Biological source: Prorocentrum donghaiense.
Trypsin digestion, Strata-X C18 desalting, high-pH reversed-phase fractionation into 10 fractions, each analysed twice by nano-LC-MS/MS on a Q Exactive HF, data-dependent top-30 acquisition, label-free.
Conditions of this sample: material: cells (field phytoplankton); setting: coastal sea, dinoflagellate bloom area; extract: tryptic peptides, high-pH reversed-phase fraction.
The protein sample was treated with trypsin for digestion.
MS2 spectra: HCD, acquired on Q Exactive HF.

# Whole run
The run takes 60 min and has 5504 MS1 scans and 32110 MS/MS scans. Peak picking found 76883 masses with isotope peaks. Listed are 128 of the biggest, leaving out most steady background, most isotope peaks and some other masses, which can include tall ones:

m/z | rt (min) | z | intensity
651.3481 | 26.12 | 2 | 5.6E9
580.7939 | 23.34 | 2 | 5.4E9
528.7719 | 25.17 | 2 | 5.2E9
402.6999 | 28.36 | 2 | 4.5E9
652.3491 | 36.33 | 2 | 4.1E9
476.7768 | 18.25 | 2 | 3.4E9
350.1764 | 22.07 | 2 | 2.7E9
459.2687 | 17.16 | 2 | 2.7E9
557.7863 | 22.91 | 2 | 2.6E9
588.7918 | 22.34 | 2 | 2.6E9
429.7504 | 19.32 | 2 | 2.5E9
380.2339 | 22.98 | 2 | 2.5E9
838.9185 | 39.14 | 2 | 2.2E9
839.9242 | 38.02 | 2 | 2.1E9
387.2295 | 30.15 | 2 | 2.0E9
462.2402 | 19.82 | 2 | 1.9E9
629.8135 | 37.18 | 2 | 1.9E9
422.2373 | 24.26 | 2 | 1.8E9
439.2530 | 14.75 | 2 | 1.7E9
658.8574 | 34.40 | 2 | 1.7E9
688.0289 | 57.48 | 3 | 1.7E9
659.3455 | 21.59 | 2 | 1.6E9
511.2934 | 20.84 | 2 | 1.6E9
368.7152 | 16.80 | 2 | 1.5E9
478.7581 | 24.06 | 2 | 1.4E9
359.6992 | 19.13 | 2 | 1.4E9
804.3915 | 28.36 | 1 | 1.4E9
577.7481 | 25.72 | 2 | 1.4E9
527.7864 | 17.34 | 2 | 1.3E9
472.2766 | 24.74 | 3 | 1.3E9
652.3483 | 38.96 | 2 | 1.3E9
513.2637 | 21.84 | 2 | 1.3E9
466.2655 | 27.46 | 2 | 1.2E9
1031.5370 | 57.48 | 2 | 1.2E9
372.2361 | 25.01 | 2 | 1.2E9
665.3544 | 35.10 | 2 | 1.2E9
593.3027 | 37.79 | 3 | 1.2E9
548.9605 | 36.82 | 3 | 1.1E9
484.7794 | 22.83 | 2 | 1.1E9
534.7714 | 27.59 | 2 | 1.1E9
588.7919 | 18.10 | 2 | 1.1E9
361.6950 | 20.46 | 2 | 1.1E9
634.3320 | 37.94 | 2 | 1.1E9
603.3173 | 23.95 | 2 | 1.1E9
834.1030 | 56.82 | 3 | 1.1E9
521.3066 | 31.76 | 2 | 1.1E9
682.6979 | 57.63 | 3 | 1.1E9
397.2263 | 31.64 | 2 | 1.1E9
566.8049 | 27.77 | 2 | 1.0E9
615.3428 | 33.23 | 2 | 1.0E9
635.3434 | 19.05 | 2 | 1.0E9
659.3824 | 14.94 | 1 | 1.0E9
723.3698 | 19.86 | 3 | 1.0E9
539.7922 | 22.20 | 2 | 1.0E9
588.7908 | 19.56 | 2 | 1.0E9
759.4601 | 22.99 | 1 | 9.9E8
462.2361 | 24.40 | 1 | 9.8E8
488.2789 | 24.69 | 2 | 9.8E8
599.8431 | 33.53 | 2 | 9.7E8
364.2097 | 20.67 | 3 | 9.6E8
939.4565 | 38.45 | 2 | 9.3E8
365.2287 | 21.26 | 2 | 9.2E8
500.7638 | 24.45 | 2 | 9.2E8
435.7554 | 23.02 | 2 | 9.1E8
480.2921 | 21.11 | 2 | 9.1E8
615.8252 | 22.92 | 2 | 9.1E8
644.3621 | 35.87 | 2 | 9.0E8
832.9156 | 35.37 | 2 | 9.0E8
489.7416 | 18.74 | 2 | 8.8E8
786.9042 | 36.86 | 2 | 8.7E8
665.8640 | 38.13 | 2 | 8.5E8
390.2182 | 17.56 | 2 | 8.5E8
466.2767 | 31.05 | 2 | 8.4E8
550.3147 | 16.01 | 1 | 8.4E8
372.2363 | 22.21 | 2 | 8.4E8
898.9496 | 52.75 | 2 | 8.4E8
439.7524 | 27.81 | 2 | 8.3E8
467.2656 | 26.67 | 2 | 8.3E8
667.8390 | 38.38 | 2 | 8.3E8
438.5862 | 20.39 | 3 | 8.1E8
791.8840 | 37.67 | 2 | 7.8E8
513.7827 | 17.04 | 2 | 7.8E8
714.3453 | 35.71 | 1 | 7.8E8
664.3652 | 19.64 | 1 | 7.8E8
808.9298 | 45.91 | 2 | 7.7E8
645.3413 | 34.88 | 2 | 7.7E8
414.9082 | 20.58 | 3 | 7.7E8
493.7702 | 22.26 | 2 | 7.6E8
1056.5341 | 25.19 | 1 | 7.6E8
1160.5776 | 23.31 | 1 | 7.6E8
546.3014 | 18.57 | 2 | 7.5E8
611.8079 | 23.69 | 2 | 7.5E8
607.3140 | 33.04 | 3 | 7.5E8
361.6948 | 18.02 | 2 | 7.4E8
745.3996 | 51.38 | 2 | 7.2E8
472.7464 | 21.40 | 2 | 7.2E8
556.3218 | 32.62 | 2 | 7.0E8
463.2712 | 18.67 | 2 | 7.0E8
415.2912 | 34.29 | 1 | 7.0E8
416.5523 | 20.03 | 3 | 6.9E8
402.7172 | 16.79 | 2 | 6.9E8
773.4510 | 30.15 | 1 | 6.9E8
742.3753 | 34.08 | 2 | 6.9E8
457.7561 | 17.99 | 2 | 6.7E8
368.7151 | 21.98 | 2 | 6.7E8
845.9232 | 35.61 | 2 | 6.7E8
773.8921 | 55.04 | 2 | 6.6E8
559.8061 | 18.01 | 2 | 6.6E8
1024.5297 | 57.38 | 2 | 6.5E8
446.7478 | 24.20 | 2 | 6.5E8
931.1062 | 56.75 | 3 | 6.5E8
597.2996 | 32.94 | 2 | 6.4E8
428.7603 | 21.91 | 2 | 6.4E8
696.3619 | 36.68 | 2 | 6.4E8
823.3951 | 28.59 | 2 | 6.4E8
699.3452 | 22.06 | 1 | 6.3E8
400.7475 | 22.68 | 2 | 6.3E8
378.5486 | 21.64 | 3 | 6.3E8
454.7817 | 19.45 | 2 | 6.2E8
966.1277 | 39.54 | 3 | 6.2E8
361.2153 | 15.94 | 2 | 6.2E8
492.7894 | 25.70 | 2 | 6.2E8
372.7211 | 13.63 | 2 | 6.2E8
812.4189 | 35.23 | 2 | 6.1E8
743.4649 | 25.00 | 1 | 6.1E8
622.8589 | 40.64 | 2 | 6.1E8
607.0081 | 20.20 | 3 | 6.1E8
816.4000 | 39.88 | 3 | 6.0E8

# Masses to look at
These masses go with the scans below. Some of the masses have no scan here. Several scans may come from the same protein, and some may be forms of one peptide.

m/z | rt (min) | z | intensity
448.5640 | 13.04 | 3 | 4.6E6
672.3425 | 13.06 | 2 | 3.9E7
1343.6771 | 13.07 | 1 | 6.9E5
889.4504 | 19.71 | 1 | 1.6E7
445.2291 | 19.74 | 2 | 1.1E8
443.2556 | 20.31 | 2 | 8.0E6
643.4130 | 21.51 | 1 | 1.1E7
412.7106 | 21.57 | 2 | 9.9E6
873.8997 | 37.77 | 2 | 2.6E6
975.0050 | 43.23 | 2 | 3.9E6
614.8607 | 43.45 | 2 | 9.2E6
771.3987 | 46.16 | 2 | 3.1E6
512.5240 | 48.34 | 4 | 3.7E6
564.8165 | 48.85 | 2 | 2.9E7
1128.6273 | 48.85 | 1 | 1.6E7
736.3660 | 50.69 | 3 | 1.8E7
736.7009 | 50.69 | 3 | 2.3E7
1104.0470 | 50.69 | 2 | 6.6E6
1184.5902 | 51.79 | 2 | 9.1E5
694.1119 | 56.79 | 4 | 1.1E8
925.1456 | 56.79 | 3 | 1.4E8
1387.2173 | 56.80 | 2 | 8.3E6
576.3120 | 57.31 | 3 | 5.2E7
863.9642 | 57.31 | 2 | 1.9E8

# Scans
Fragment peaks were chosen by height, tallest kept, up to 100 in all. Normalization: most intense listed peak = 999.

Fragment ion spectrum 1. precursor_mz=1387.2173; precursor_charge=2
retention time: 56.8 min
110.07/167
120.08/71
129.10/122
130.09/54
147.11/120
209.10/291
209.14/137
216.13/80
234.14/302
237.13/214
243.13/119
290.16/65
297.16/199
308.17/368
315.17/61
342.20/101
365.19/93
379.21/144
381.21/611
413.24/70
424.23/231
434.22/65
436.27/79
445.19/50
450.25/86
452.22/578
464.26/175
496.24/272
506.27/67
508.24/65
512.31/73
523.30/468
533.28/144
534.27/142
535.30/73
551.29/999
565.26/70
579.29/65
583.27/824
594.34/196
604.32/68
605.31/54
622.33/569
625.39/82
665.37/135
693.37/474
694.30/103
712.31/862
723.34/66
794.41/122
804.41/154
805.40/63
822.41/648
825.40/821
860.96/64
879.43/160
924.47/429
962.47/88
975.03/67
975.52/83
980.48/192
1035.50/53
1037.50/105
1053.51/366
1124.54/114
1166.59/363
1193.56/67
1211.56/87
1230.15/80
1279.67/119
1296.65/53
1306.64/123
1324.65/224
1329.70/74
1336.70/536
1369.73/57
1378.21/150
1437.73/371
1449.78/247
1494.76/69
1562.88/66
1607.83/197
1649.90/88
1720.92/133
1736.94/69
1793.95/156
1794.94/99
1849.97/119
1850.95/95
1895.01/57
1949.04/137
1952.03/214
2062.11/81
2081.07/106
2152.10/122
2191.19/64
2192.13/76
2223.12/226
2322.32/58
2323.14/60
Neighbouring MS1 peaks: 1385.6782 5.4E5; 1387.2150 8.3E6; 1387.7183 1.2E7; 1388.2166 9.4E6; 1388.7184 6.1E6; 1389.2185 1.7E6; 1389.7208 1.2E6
Rank 1: unidentified

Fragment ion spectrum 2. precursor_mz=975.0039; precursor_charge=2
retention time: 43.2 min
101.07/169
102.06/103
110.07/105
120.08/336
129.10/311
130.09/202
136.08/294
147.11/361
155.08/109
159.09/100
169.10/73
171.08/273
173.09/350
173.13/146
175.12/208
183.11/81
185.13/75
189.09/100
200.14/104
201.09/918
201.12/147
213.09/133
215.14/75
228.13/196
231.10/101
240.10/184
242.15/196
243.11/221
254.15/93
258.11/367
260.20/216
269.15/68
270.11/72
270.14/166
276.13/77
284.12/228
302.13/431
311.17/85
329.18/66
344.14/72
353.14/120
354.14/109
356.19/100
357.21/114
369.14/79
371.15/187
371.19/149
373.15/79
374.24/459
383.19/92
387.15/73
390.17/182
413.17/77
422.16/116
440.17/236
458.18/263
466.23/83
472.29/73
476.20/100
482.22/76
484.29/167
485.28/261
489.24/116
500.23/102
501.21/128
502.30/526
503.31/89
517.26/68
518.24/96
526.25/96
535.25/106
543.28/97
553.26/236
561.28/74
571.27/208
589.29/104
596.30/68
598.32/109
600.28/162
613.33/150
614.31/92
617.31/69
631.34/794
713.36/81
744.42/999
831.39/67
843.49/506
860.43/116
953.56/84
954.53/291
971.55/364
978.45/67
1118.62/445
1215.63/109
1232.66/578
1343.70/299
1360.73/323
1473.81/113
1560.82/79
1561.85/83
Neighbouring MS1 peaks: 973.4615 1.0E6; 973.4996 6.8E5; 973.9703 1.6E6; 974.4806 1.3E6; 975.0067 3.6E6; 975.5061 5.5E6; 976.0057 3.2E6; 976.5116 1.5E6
Rank 1: no confident match

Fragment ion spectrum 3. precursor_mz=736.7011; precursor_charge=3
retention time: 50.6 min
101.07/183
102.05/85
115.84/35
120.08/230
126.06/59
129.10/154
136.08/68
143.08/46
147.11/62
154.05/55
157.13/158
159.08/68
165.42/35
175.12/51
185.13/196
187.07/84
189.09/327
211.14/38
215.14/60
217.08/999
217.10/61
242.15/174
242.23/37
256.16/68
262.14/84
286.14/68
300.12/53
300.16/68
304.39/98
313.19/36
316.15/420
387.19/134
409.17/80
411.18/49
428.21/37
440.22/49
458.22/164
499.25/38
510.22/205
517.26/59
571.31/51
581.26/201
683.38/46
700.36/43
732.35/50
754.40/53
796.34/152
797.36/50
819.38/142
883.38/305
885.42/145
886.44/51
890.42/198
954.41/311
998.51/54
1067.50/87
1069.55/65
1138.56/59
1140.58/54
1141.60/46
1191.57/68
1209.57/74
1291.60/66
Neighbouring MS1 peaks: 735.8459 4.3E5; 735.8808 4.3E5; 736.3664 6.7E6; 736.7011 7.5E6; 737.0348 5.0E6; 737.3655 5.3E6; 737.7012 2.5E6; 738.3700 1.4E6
Rank 1: SEVAALQEGLAALASSQATM(ox)DK via the M+1 peak
P(correct): 0.99
Peak annotations: 147.11 [y1+] | 262.14 [y2+] | 409.17 [y3+] | 510.22 [y4+] | 581.26 [y5+] | 796.34 [y7+] | 883.38 [y8+] | 954.41 [y9+] | 1067.50 [y10+] | 1138.56 [y11+] | 1209.57 [y12+] | 217.08 [b2+] | 316.15 [b3+] | 387.19 [b4+] | 458.22 [b5+] | 571.31 [b6+] | 885.42 [b9+] | 998.51 [b10+] | 1069.55 [b11+] | 1140.58 [b12+] | 129.10 [y1-H2O+] | 517.26 [y5-CH4SO+] | 732.35 [y7-CH4SO+] | 819.38 [y8-CH4SO+] | 890.42 [y9-CH4SO+] | 1191.57 [y12-H2O+] | 440.22 [b5-H2O+] | 189.09 [a2+] | 143.08 [int AA] | 157.13 [int AL-CO] | 159.08 [int AS] | 185.13 [int AL] | 187.07 [int EG] | 242.15 [int LQ] | 256.16 [int AAL] | 300.16 [int EVA] | 313.19 [int ALQ] | 428.21 [int LQEG] | 101.07 [imm. Q] | 102.05 [imm. E]

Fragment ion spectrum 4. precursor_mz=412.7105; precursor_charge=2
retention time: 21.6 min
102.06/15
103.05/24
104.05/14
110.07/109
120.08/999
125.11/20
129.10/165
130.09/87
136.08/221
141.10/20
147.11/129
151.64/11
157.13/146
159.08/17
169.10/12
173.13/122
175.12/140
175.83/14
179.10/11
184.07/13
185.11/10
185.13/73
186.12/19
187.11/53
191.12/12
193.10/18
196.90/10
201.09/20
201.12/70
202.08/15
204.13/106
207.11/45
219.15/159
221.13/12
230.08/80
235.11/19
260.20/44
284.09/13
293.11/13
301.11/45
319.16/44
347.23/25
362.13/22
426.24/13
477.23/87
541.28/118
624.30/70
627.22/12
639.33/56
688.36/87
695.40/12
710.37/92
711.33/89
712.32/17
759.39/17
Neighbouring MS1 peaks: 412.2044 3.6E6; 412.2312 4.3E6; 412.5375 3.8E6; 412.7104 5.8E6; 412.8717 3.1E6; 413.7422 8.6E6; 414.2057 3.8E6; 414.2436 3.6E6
Rank 1: no confident match

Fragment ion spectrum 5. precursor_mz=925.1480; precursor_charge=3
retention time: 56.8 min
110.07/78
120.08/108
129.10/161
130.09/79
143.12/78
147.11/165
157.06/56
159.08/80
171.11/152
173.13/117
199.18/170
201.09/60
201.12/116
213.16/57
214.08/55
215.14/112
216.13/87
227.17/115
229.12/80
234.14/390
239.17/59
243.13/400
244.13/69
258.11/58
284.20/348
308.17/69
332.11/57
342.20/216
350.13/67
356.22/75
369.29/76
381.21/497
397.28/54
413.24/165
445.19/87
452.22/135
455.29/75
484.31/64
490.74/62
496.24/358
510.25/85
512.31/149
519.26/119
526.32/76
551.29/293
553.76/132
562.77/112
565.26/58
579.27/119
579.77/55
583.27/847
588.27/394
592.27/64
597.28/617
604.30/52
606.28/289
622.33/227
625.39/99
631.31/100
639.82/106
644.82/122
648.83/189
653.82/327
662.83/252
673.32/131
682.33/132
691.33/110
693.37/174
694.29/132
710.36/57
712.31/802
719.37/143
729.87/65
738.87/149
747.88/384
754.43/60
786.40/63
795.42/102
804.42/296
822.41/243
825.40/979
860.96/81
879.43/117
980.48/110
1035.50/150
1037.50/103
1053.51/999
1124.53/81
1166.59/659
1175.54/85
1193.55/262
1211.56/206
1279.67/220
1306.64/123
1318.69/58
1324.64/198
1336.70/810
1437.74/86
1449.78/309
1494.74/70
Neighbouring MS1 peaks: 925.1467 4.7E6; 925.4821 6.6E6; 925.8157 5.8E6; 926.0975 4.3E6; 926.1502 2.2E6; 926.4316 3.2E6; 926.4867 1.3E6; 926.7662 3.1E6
Rank 1: none found

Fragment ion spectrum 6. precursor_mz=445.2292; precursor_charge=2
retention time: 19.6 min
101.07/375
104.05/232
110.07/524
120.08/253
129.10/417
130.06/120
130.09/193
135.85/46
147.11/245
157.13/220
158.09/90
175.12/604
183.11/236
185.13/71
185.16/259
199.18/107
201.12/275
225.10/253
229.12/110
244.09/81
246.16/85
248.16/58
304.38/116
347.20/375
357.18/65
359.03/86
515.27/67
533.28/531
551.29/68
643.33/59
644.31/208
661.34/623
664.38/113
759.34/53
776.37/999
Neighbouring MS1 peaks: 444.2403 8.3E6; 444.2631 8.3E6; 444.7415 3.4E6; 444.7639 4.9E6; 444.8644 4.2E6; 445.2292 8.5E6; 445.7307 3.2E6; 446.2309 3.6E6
Rank 1: IDQWTAR
P(correct): 0.98
Peak annotations: 175.12 [y1+] | 246.16 [y2+] | 347.20 [y3+] | 533.28 [y4+] | 661.34 [y5+] | 776.37 [y6+] | 229.12 [b2+] | 357.18 [b3+] | 158.09 [y1-NH3+] | 515.27 [y4-H2O+] | 643.33 [y5-H2O+] | 759.34 [y6-NH3+] | 201.12 [a2+] | 244.09 [int DQ] | 101.07 [imm. Q]

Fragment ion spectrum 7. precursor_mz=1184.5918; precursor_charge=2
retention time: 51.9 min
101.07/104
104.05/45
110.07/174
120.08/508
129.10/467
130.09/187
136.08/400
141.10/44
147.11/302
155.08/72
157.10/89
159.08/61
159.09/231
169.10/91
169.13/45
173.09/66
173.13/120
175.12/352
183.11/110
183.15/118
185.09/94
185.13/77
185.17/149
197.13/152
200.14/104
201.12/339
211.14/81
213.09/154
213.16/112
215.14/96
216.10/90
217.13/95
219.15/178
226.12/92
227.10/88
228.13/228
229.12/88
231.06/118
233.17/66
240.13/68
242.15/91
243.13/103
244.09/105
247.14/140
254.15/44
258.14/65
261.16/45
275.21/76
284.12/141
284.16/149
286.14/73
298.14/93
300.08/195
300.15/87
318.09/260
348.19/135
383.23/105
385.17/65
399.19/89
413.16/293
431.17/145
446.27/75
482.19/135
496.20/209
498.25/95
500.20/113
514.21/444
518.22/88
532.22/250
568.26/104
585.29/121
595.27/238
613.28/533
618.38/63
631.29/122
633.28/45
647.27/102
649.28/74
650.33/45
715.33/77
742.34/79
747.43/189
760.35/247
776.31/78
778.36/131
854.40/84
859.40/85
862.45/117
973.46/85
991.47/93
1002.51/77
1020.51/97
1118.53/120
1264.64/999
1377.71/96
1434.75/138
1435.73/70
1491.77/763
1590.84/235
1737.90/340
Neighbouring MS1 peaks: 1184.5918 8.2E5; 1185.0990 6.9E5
Rank 1: DDSLTVFVGGLPFSADEETLKK
P(correct): 0.90
Peak annotations: 147.11 [y1+] | 275.21 [y2+] | 618.38 [y5+] | 747.43 [y6+] | 862.45 [y7+] | 1020.51 [y9+] | 1264.64 [y11+] | 1377.71 [y12+] | 1434.75 [y13+] | 1491.77 [y14+] | 1590.84 [y15+] | 1737.90 [y16+] | 231.06 [b2+] | 318.09 [b3+] | 431.17 [b4+] | 532.22 [b5+] | 631.29 [b6+] | 778.36 [b7+] | 991.47 [b10+] | 1435.73 [b14+] | 129.10 [y1-H2O+] | 130.09 [y1-NH3+] | 1002.51 [y9-H2O+] | 300.08 [b3-H2O+] | 413.16 [b4-H2O+] | 514.21 [b5-H2O+] | 613.28 [b6-H2O+] | 760.35 [b7-H2O+] | 973.46 [b10-H2O+] | 157.10 [int VG] | 159.08 [int SA] | 173.13 [int SL-CO] | 183.11 [int SL-H2O] | 183.15 [int LP-CO] | 197.13 [int LT-H2O] | 201.12 [int SL] | 211.14 [int LP] | 215.14 [int LT] | 219.15 [int VF-CO] | 228.13 [int GGL] | 247.14 [int VF] | 518.22 [int PFSAD] | 647.27 [int PFSADE] | 120.08 [imm. F]

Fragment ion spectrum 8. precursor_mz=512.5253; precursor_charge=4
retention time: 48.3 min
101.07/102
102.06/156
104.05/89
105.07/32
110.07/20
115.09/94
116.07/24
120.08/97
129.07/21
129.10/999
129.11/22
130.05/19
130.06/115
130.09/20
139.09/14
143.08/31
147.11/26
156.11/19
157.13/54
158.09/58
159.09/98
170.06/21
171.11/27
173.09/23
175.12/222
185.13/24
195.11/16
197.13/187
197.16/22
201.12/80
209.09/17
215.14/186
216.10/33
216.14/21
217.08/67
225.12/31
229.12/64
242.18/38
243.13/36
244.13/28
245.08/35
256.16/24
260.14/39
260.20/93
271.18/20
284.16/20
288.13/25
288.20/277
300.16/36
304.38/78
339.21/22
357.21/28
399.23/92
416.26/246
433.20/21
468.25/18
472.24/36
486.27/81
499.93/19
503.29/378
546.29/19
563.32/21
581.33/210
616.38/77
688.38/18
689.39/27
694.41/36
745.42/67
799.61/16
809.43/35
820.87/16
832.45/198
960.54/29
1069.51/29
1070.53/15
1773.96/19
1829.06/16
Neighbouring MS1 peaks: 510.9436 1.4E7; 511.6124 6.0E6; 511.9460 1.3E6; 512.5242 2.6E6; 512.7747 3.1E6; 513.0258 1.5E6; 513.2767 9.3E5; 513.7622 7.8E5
Rank 1: ELLKDLDEMKSELSQLR
P(correct): 0.99
Peak annotations: 175.12 [y1+] | 288.20 [y2+] | 416.26 [y3+] | 503.29 [y4+] | 616.38 [y5+] | 745.42 [y6+] | 832.45 [y7+] | 960.54 [y8+] | 546.29 [y9++] | 243.13 [b2+] | 158.09 [y1-NH3+] | 271.18 [y2-NH3+] | 399.23 [y3-NH3+] | 486.27 [y4-NH3+] | 225.12 [b2-H2O+] | 581.33 [b5-H2O+] | 694.41 [b6-H2O+] | 809.43 [b7-H2O+] | 1069.51 [b9-H2O+] | 102.06 [a1+] | 215.14 [a2+] | 201.12 [int LS] | 216.10 [int SQ] | 217.08 [int SE] | 229.12 [int DL] | 242.18 [int LK] | 244.13 [int KD] | 245.08 [int DE] | 260.14 [int MK] | 357.21 [int LKD] | 472.24 [int KDLD] | 101.07 [imm. Q] | 104.05 [imm. M]

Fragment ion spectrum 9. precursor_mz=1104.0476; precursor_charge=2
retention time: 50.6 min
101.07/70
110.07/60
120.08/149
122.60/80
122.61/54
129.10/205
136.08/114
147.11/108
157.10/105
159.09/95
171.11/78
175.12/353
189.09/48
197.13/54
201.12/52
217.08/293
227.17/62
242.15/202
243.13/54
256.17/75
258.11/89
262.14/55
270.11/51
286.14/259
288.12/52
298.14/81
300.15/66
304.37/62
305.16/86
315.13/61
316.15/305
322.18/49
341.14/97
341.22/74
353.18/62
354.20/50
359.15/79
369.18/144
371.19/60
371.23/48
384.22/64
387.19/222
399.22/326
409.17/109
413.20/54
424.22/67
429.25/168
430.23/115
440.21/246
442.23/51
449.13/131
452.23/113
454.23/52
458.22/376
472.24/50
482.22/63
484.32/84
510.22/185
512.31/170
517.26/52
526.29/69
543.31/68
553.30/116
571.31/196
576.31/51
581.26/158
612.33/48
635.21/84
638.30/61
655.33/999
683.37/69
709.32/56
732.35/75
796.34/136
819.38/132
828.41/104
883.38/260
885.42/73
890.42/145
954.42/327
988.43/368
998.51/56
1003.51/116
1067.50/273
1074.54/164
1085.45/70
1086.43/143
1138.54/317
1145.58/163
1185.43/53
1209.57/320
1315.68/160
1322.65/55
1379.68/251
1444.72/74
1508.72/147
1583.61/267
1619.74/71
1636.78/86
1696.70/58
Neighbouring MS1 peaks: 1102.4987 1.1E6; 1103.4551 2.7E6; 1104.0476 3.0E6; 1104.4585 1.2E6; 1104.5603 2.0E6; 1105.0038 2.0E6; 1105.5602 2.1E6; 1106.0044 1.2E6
Rank 1: SEVAALQEGLAALASSQATM(ox)DK
P(correct): 0.99
Peak annotations: 147.11 [y1+] | 262.14 [y2+] | 409.17 [y3+] | 510.22 [y4+] | 581.26 [y5+] | 709.32 [y6+] | 796.34 [y7+] | 883.38 [y8+] | 954.42 [y9+] | 1067.50 [y10+] | 1138.54 [y11+] | 1209.57 [y12+] | 1322.65 [y13+] | 1379.68 [y14+] | 1508.72 [y15+] | 1636.78 [y16+] | 217.08 [b2+] | 316.15 [b3+] | 387.19 [b4+] | 458.22 [b5+] | 571.31 [b6+] | 828.41 [b8+] | 885.42 [b9+] | 998.51 [b10+] | 129.10 [y1-H2O+] | 517.26 [y5-CH4SO+] | 732.35 [y7-CH4SO+] | 819.38 [y8-CH4SO+] | 890.42 [y9-CH4SO+] | 1003.51 [y10-CH4SO+] | 1074.54 [y11-CH4SO+] | 1145.58 [y12-CH4SO+] | 1315.68 [y14-CH4SO+] | 1444.72 [y15-CH4SO+] | 1619.74 [y16-NH3+] | 298.14 [b3-H2O+] | 369.18 [b4-H2O+] | 440.21 [b5-H2O+] | 553.30 [b6-H2O+] | 189.09 [a2+] | 430.23 [a5+] | 543.31 [a6+] | 242.15 [int VAA] | 256.17 [int AAL] | 300.15 [int EVA] | 315.13 [int QEG] | 353.18 [int LQE-H2O] | 371.19 [int LQE] | 442.23 [int ALQE] | 101.07 [imm. Q]

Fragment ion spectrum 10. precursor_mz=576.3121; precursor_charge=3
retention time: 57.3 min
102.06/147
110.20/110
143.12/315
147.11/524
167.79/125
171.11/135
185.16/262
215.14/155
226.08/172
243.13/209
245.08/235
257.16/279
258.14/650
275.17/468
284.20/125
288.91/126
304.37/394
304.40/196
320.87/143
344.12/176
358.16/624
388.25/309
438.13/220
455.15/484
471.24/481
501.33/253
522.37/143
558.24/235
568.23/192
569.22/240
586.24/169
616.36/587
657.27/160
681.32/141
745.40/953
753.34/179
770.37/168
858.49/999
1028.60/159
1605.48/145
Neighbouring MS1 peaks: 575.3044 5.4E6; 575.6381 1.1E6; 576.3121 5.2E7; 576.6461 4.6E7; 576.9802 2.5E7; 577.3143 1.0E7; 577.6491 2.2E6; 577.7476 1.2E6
Rank 1: ENDGGIIAVLEDLLQK
P(correct): 0.99
Peak annotations: 147.11 [y1+] | 275.17 [y2+] | 388.25 [y3+] | 501.33 [y4+] | 616.36 [y5+] | 745.40 [y6+] | 858.49 [y7+] | 1028.60 [y9+] | 586.24 [b6+] | 770.37 [b8+] | 257.16 [y2-H2O+] | 258.14 [y2-NH3+] | 226.08 [b2-H2O+] | 455.15 [b5-H2O+] | 568.23 [b6-H2O+] | 569.22 [b6-NH3+] | 681.32 [b7-H2O+] | 753.34 [b8-NH3+] | 102.06 [a1+] | 143.12 [int GI-CO] | 171.11 [int GI] | 215.14 [int LE-CO] | 243.13 [int LE] | 245.08 [int ED] | 284.20 [int GII] | 344.12 [int NDGG] | 358.16 [int LED] | 471.24 [int LEDL]

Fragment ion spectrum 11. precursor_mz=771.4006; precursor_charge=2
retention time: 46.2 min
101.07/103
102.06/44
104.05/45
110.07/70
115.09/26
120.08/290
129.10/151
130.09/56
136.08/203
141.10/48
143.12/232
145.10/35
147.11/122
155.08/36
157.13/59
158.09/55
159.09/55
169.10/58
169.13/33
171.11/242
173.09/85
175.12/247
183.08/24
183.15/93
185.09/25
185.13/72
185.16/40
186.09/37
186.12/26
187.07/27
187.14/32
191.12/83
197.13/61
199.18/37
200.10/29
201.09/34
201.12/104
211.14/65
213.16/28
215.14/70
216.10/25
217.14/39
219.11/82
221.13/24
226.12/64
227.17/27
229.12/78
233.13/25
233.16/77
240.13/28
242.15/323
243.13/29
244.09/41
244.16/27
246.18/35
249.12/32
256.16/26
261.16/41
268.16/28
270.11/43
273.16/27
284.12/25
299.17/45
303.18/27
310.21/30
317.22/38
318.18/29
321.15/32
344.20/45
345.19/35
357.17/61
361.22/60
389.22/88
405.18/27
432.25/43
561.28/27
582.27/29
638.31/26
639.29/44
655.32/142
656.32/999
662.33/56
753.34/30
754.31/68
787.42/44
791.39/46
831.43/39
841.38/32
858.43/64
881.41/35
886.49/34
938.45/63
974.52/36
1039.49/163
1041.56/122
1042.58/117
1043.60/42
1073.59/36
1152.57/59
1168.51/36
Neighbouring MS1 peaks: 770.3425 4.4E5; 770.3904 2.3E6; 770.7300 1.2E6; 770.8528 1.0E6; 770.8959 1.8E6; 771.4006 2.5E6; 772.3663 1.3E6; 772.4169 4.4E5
Rank 1: GIAFITFETEDAVK via the M+1 peak
P(correct): 0.90
Peak annotations: 147.11 [y1+] | 246.18 [y2+] | 317.22 [y3+] | 432.25 [y4+] | 561.28 [y5+] | 662.33 [y6+] | 791.39 [y7+] | 938.45 [y8+] | 1039.49 [y9+] | 1152.57 [y10+] | 171.11 [b2+] | 242.15 [b3+] | 389.22 [b4+] | 129.10 [y1-H2O+] | 130.09 [y1-NH3+] | 143.12 [a2+] | 361.22 [a4+] | 102.06 [imm. E] | 120.08 [imm. F]

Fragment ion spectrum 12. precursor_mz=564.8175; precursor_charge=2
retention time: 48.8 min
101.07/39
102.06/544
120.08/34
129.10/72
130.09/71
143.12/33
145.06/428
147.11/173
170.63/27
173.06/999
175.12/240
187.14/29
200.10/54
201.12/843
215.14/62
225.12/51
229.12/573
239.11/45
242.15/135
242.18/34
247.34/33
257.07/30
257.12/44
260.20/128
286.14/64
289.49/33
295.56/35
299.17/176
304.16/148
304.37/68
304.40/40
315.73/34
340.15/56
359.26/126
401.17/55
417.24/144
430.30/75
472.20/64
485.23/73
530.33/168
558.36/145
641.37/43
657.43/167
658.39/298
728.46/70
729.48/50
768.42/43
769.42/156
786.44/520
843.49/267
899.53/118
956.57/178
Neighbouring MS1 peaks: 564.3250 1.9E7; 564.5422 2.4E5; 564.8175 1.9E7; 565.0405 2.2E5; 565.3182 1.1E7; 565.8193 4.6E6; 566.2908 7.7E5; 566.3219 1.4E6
Rank 1: (carb)-ELDAVQAVLK
P(correct): 0.90
Peak annotations: 147.11 [y1+] | 260.20 [y2+] | 359.26 [y3+] | 430.30 [y4+] | 558.36 [y5+] | 657.43 [y6+] | 728.46 [y7+] | 843.49 [y8+] | 956.57 [y9+] | 173.06 [b1+] | 286.14 [b2+] | 401.17 [b3+] | 472.20 [b4+] | 129.10 [y1-H2O+] | 130.09 [y1-NH3+] | 242.18 [y2-H2O+] | 145.06 [a1+] | 299.17 [int AVQ] | 101.07 [imm. Q] | 102.06 [imm. E]

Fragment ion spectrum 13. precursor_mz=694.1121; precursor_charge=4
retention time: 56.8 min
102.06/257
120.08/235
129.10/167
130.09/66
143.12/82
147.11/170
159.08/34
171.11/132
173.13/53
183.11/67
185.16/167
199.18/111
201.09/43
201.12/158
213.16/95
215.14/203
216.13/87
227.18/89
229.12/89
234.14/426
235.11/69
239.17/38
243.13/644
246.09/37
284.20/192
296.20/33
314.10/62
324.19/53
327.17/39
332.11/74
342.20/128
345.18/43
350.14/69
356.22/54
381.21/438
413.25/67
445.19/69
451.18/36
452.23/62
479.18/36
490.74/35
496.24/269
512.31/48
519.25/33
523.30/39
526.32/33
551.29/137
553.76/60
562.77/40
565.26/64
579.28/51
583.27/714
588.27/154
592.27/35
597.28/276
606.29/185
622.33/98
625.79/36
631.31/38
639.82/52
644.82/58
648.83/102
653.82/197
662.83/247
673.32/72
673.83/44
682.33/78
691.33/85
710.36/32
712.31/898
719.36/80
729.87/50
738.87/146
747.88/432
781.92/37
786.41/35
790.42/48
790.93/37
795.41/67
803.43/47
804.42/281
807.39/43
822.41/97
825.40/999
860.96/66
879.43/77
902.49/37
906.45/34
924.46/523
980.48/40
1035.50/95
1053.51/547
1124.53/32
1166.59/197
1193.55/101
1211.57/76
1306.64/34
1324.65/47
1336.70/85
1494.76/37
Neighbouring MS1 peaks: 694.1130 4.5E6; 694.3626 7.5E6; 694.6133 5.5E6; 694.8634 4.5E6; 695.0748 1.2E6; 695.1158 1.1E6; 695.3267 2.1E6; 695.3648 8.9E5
Rank 1: unknown

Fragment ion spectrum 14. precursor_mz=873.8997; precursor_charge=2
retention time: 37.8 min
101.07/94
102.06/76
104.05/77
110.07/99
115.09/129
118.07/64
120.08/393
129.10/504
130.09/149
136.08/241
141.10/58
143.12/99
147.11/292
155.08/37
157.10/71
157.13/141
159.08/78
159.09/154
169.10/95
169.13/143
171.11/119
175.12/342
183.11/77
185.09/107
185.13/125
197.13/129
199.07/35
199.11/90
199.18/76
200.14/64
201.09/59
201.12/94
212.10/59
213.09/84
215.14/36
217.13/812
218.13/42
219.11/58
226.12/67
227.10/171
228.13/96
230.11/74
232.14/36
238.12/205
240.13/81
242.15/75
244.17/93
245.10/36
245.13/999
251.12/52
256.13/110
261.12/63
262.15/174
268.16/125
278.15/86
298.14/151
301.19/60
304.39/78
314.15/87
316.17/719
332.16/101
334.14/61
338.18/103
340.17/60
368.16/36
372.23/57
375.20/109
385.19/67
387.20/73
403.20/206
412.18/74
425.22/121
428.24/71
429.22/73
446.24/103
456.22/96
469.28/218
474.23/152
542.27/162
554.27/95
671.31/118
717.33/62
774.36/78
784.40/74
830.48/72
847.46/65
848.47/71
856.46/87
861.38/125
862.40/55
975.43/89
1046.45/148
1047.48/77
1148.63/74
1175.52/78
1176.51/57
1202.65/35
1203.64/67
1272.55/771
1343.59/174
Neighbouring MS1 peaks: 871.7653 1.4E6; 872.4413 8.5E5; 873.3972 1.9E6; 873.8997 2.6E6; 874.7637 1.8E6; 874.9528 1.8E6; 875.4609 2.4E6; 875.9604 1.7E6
Rank 1: ASPFAPEANSGYEFMK via the M+1 peak
P(correct): 0.99
Peak annotations: 147.11 [y1+] | 278.15 [y2+] | 425.22 [y3+] | 554.27 [y4+] | 717.33 [y5+] | 774.36 [y6+] | 861.38 [y7+] | 975.43 [y8+] | 1046.45 [y9+] | 1272.55 [y11+] | 1343.59 [y12+] | 159.08 [b2+] | 256.13 [b3+] | 403.20 [b4+] | 474.23 [b5+] | 129.10 [y1-H2O+] | 130.09 [y1-NH3+] | 261.12 [y2-NH3+] | 238.12 [b3-H2O+] | 385.19 [b4-H2O+] | 456.22 [b5-H2O+] | 228.13 [a3+] | 446.24 [a5+] | 298.14 [int APE] | 314.15 [int SPF-H2O] | 316.17 [int PFA] | 332.16 [int SPF] | 412.18 [int PEAN] | 102.06 [imm. E] | 104.05 [imm. M] | 120.08 [imm. F] | 136.08 [imm. Y]

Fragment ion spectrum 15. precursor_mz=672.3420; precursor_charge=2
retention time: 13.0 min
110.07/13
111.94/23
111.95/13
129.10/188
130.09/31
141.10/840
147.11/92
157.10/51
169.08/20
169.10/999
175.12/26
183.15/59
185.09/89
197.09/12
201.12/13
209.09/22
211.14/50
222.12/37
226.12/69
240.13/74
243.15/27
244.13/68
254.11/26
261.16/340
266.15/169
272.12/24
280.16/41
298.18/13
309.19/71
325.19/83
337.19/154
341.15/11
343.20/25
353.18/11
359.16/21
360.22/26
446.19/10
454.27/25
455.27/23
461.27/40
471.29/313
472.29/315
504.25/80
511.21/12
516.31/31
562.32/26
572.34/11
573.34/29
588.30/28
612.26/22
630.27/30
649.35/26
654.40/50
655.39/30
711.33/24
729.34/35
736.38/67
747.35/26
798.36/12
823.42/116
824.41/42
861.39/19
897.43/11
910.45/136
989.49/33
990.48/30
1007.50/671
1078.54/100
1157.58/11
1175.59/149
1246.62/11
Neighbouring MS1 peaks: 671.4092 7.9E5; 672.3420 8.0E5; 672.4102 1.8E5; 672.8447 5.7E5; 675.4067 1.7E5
Rank 1: PAPAPSSSSTTVNK
P(correct): 0.99
Peak annotations: 147.11 [y1+] | 261.16 [y2+] | 360.22 [y3+] | 461.27 [y4+] | 562.32 [y5+] | 649.35 [y6+] | 736.38 [y7+] | 823.42 [y8+] | 910.45 [y9+] | 1007.50 [y10+] | 504.25 [y10++] | 1078.54 [y11+] | 1175.59 [y12+] | 588.30 [y12++] | 1246.62 [y13+] | 169.10 [b2+] | 266.15 [b3+] | 337.19 [b4+] | 129.10 [y1-H2O+] | 130.09 [y1-NH3+] | 243.15 [y2-H2O+] | 244.13 [y2-NH3+] | 343.20 [y3-NH3+] | 989.49 [y10-H2O+] | 1157.58 [y12-H2O+] | 141.10 [a2+] | 309.19 [a4+] | 157.10 [int PS-CO] | 185.09 [int PS] | 201.12 [int TV] | 240.13 [int APA] | 254.11 [int PSS-H2O] | 272.12 [int PSS] | 353.18 [int PAPS] | 359.16 [int PSSS] | 446.19 [int PSSSS]

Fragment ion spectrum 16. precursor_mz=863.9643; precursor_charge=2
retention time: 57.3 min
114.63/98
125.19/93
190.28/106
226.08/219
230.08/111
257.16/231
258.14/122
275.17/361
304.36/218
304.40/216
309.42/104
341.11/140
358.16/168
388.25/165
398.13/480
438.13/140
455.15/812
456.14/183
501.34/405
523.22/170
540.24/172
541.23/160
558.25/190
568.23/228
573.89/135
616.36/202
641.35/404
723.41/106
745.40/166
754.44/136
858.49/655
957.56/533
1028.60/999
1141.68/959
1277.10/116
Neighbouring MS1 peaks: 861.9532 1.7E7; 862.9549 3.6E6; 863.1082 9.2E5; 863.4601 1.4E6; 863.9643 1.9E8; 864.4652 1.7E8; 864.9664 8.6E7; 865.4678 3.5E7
Same neutral mass as scan 10, in a different charge state and at about the same time. Shared peaks include scan 10's y2+, y3+, y4+, y5+, y6+, y7+ and y9+.
Rank 1: ENDGGIIAVLEDLLQK
P(correct): 0.99
Peak annotations: 275.17 [y2+] | 388.25 [y3+] | 501.34 [y4+] | 616.36 [y5+] | 745.40 [y6+] | 858.49 [y7+] | 957.56 [y8+] | 1028.60 [y9+] | 1141.68 [y10+] | 257.16 [y2-H2O+] | 258.14 [y2-NH3+] | 226.08 [b2-H2O+] | 341.11 [b3-H2O+] | 398.13 [b4-H2O+] | 455.15 [b5-H2O+] | 456.14 [b5-NH3+] | 568.23 [b6-H2O+] | 230.08 [int ND] | 358.16 [int LED]

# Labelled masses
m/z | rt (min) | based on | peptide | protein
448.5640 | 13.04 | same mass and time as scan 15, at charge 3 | PAPAPSSSSTTVNK | Uncharacterized protein (A0ABN9PSC1)
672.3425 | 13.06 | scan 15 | PAPAPSSSSTTVNK | Uncharacterized protein (A0ABN9PSC1)
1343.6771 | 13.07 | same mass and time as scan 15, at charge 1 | PAPAPSSSSTTVNK | Uncharacterized protein (A0ABN9PSC1)
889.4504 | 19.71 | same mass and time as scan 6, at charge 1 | IDQWTAR | Uncharacterized protein (A0ABN9RG54)
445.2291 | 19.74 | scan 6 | IDQWTAR | Uncharacterized protein (A0ABN9RG54)
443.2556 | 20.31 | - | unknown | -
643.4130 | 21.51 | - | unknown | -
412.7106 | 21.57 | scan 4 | unknown | -
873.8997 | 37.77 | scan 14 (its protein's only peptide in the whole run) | ASPFAPEANSGYEFMK via the M+1 peak | Fe2OG dioxygenase domain-containing protein (A0ABN9SJC2) (rests on one peptide)
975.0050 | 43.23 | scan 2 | unknown | -
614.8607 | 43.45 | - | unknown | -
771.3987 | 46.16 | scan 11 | GIAFITFETEDAVK via the M+1 peak | -
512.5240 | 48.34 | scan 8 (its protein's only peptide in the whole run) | ELLKDLDEMKSELSQLR | 60S ribosomal protein L35 (A0ABN9SR29) (rests on one peptide)
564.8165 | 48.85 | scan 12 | (carb)-ELDAVQAVLK | Uncharacterized protein (A0ABN9RG54)
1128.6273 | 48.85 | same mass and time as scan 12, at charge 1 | (carb)-ELDAVQAVLK | Uncharacterized protein (A0ABN9RG54)
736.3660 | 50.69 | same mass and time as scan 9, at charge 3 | SEVAALQEGLAALASSQATM(ox)DK | Uncharacterized protein (A0ABN9RG54)
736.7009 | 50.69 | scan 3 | SEVAALQEGLAALASSQATM(ox)DK via the M+1 peak | Uncharacterized protein (A0ABN9RG54)
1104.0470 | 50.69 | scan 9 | SEVAALQEGLAALASSQATM(ox)DK | Uncharacterized protein (A0ABN9RG54)
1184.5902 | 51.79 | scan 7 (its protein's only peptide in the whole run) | DDSLTVFVGGLPFSADEETLKK | RRM domain-containing protein (A0ABN9UZE3) (rests on one peptide)
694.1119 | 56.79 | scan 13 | unknown | -
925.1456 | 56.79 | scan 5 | unknown | -
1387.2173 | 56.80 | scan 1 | unknown | -
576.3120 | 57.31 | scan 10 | ENDGGIIAVLEDLLQK | Uncharacterized protein (A0ABN9RG54)
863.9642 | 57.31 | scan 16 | ENDGGIIAVLEDLLQK | Uncharacterized protein (A0ABN9RG54)

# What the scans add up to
- Scans 3, 6, 9, 10, 12 and 16: 4 peptides of Uncharacterized protein (PCOR1329_LOCUS20054, A0ABN9RG54, Prorocentrum cordatum). These scans cover residues 221-236, 467-473, 479-500 and 624-633 of its 688 residues.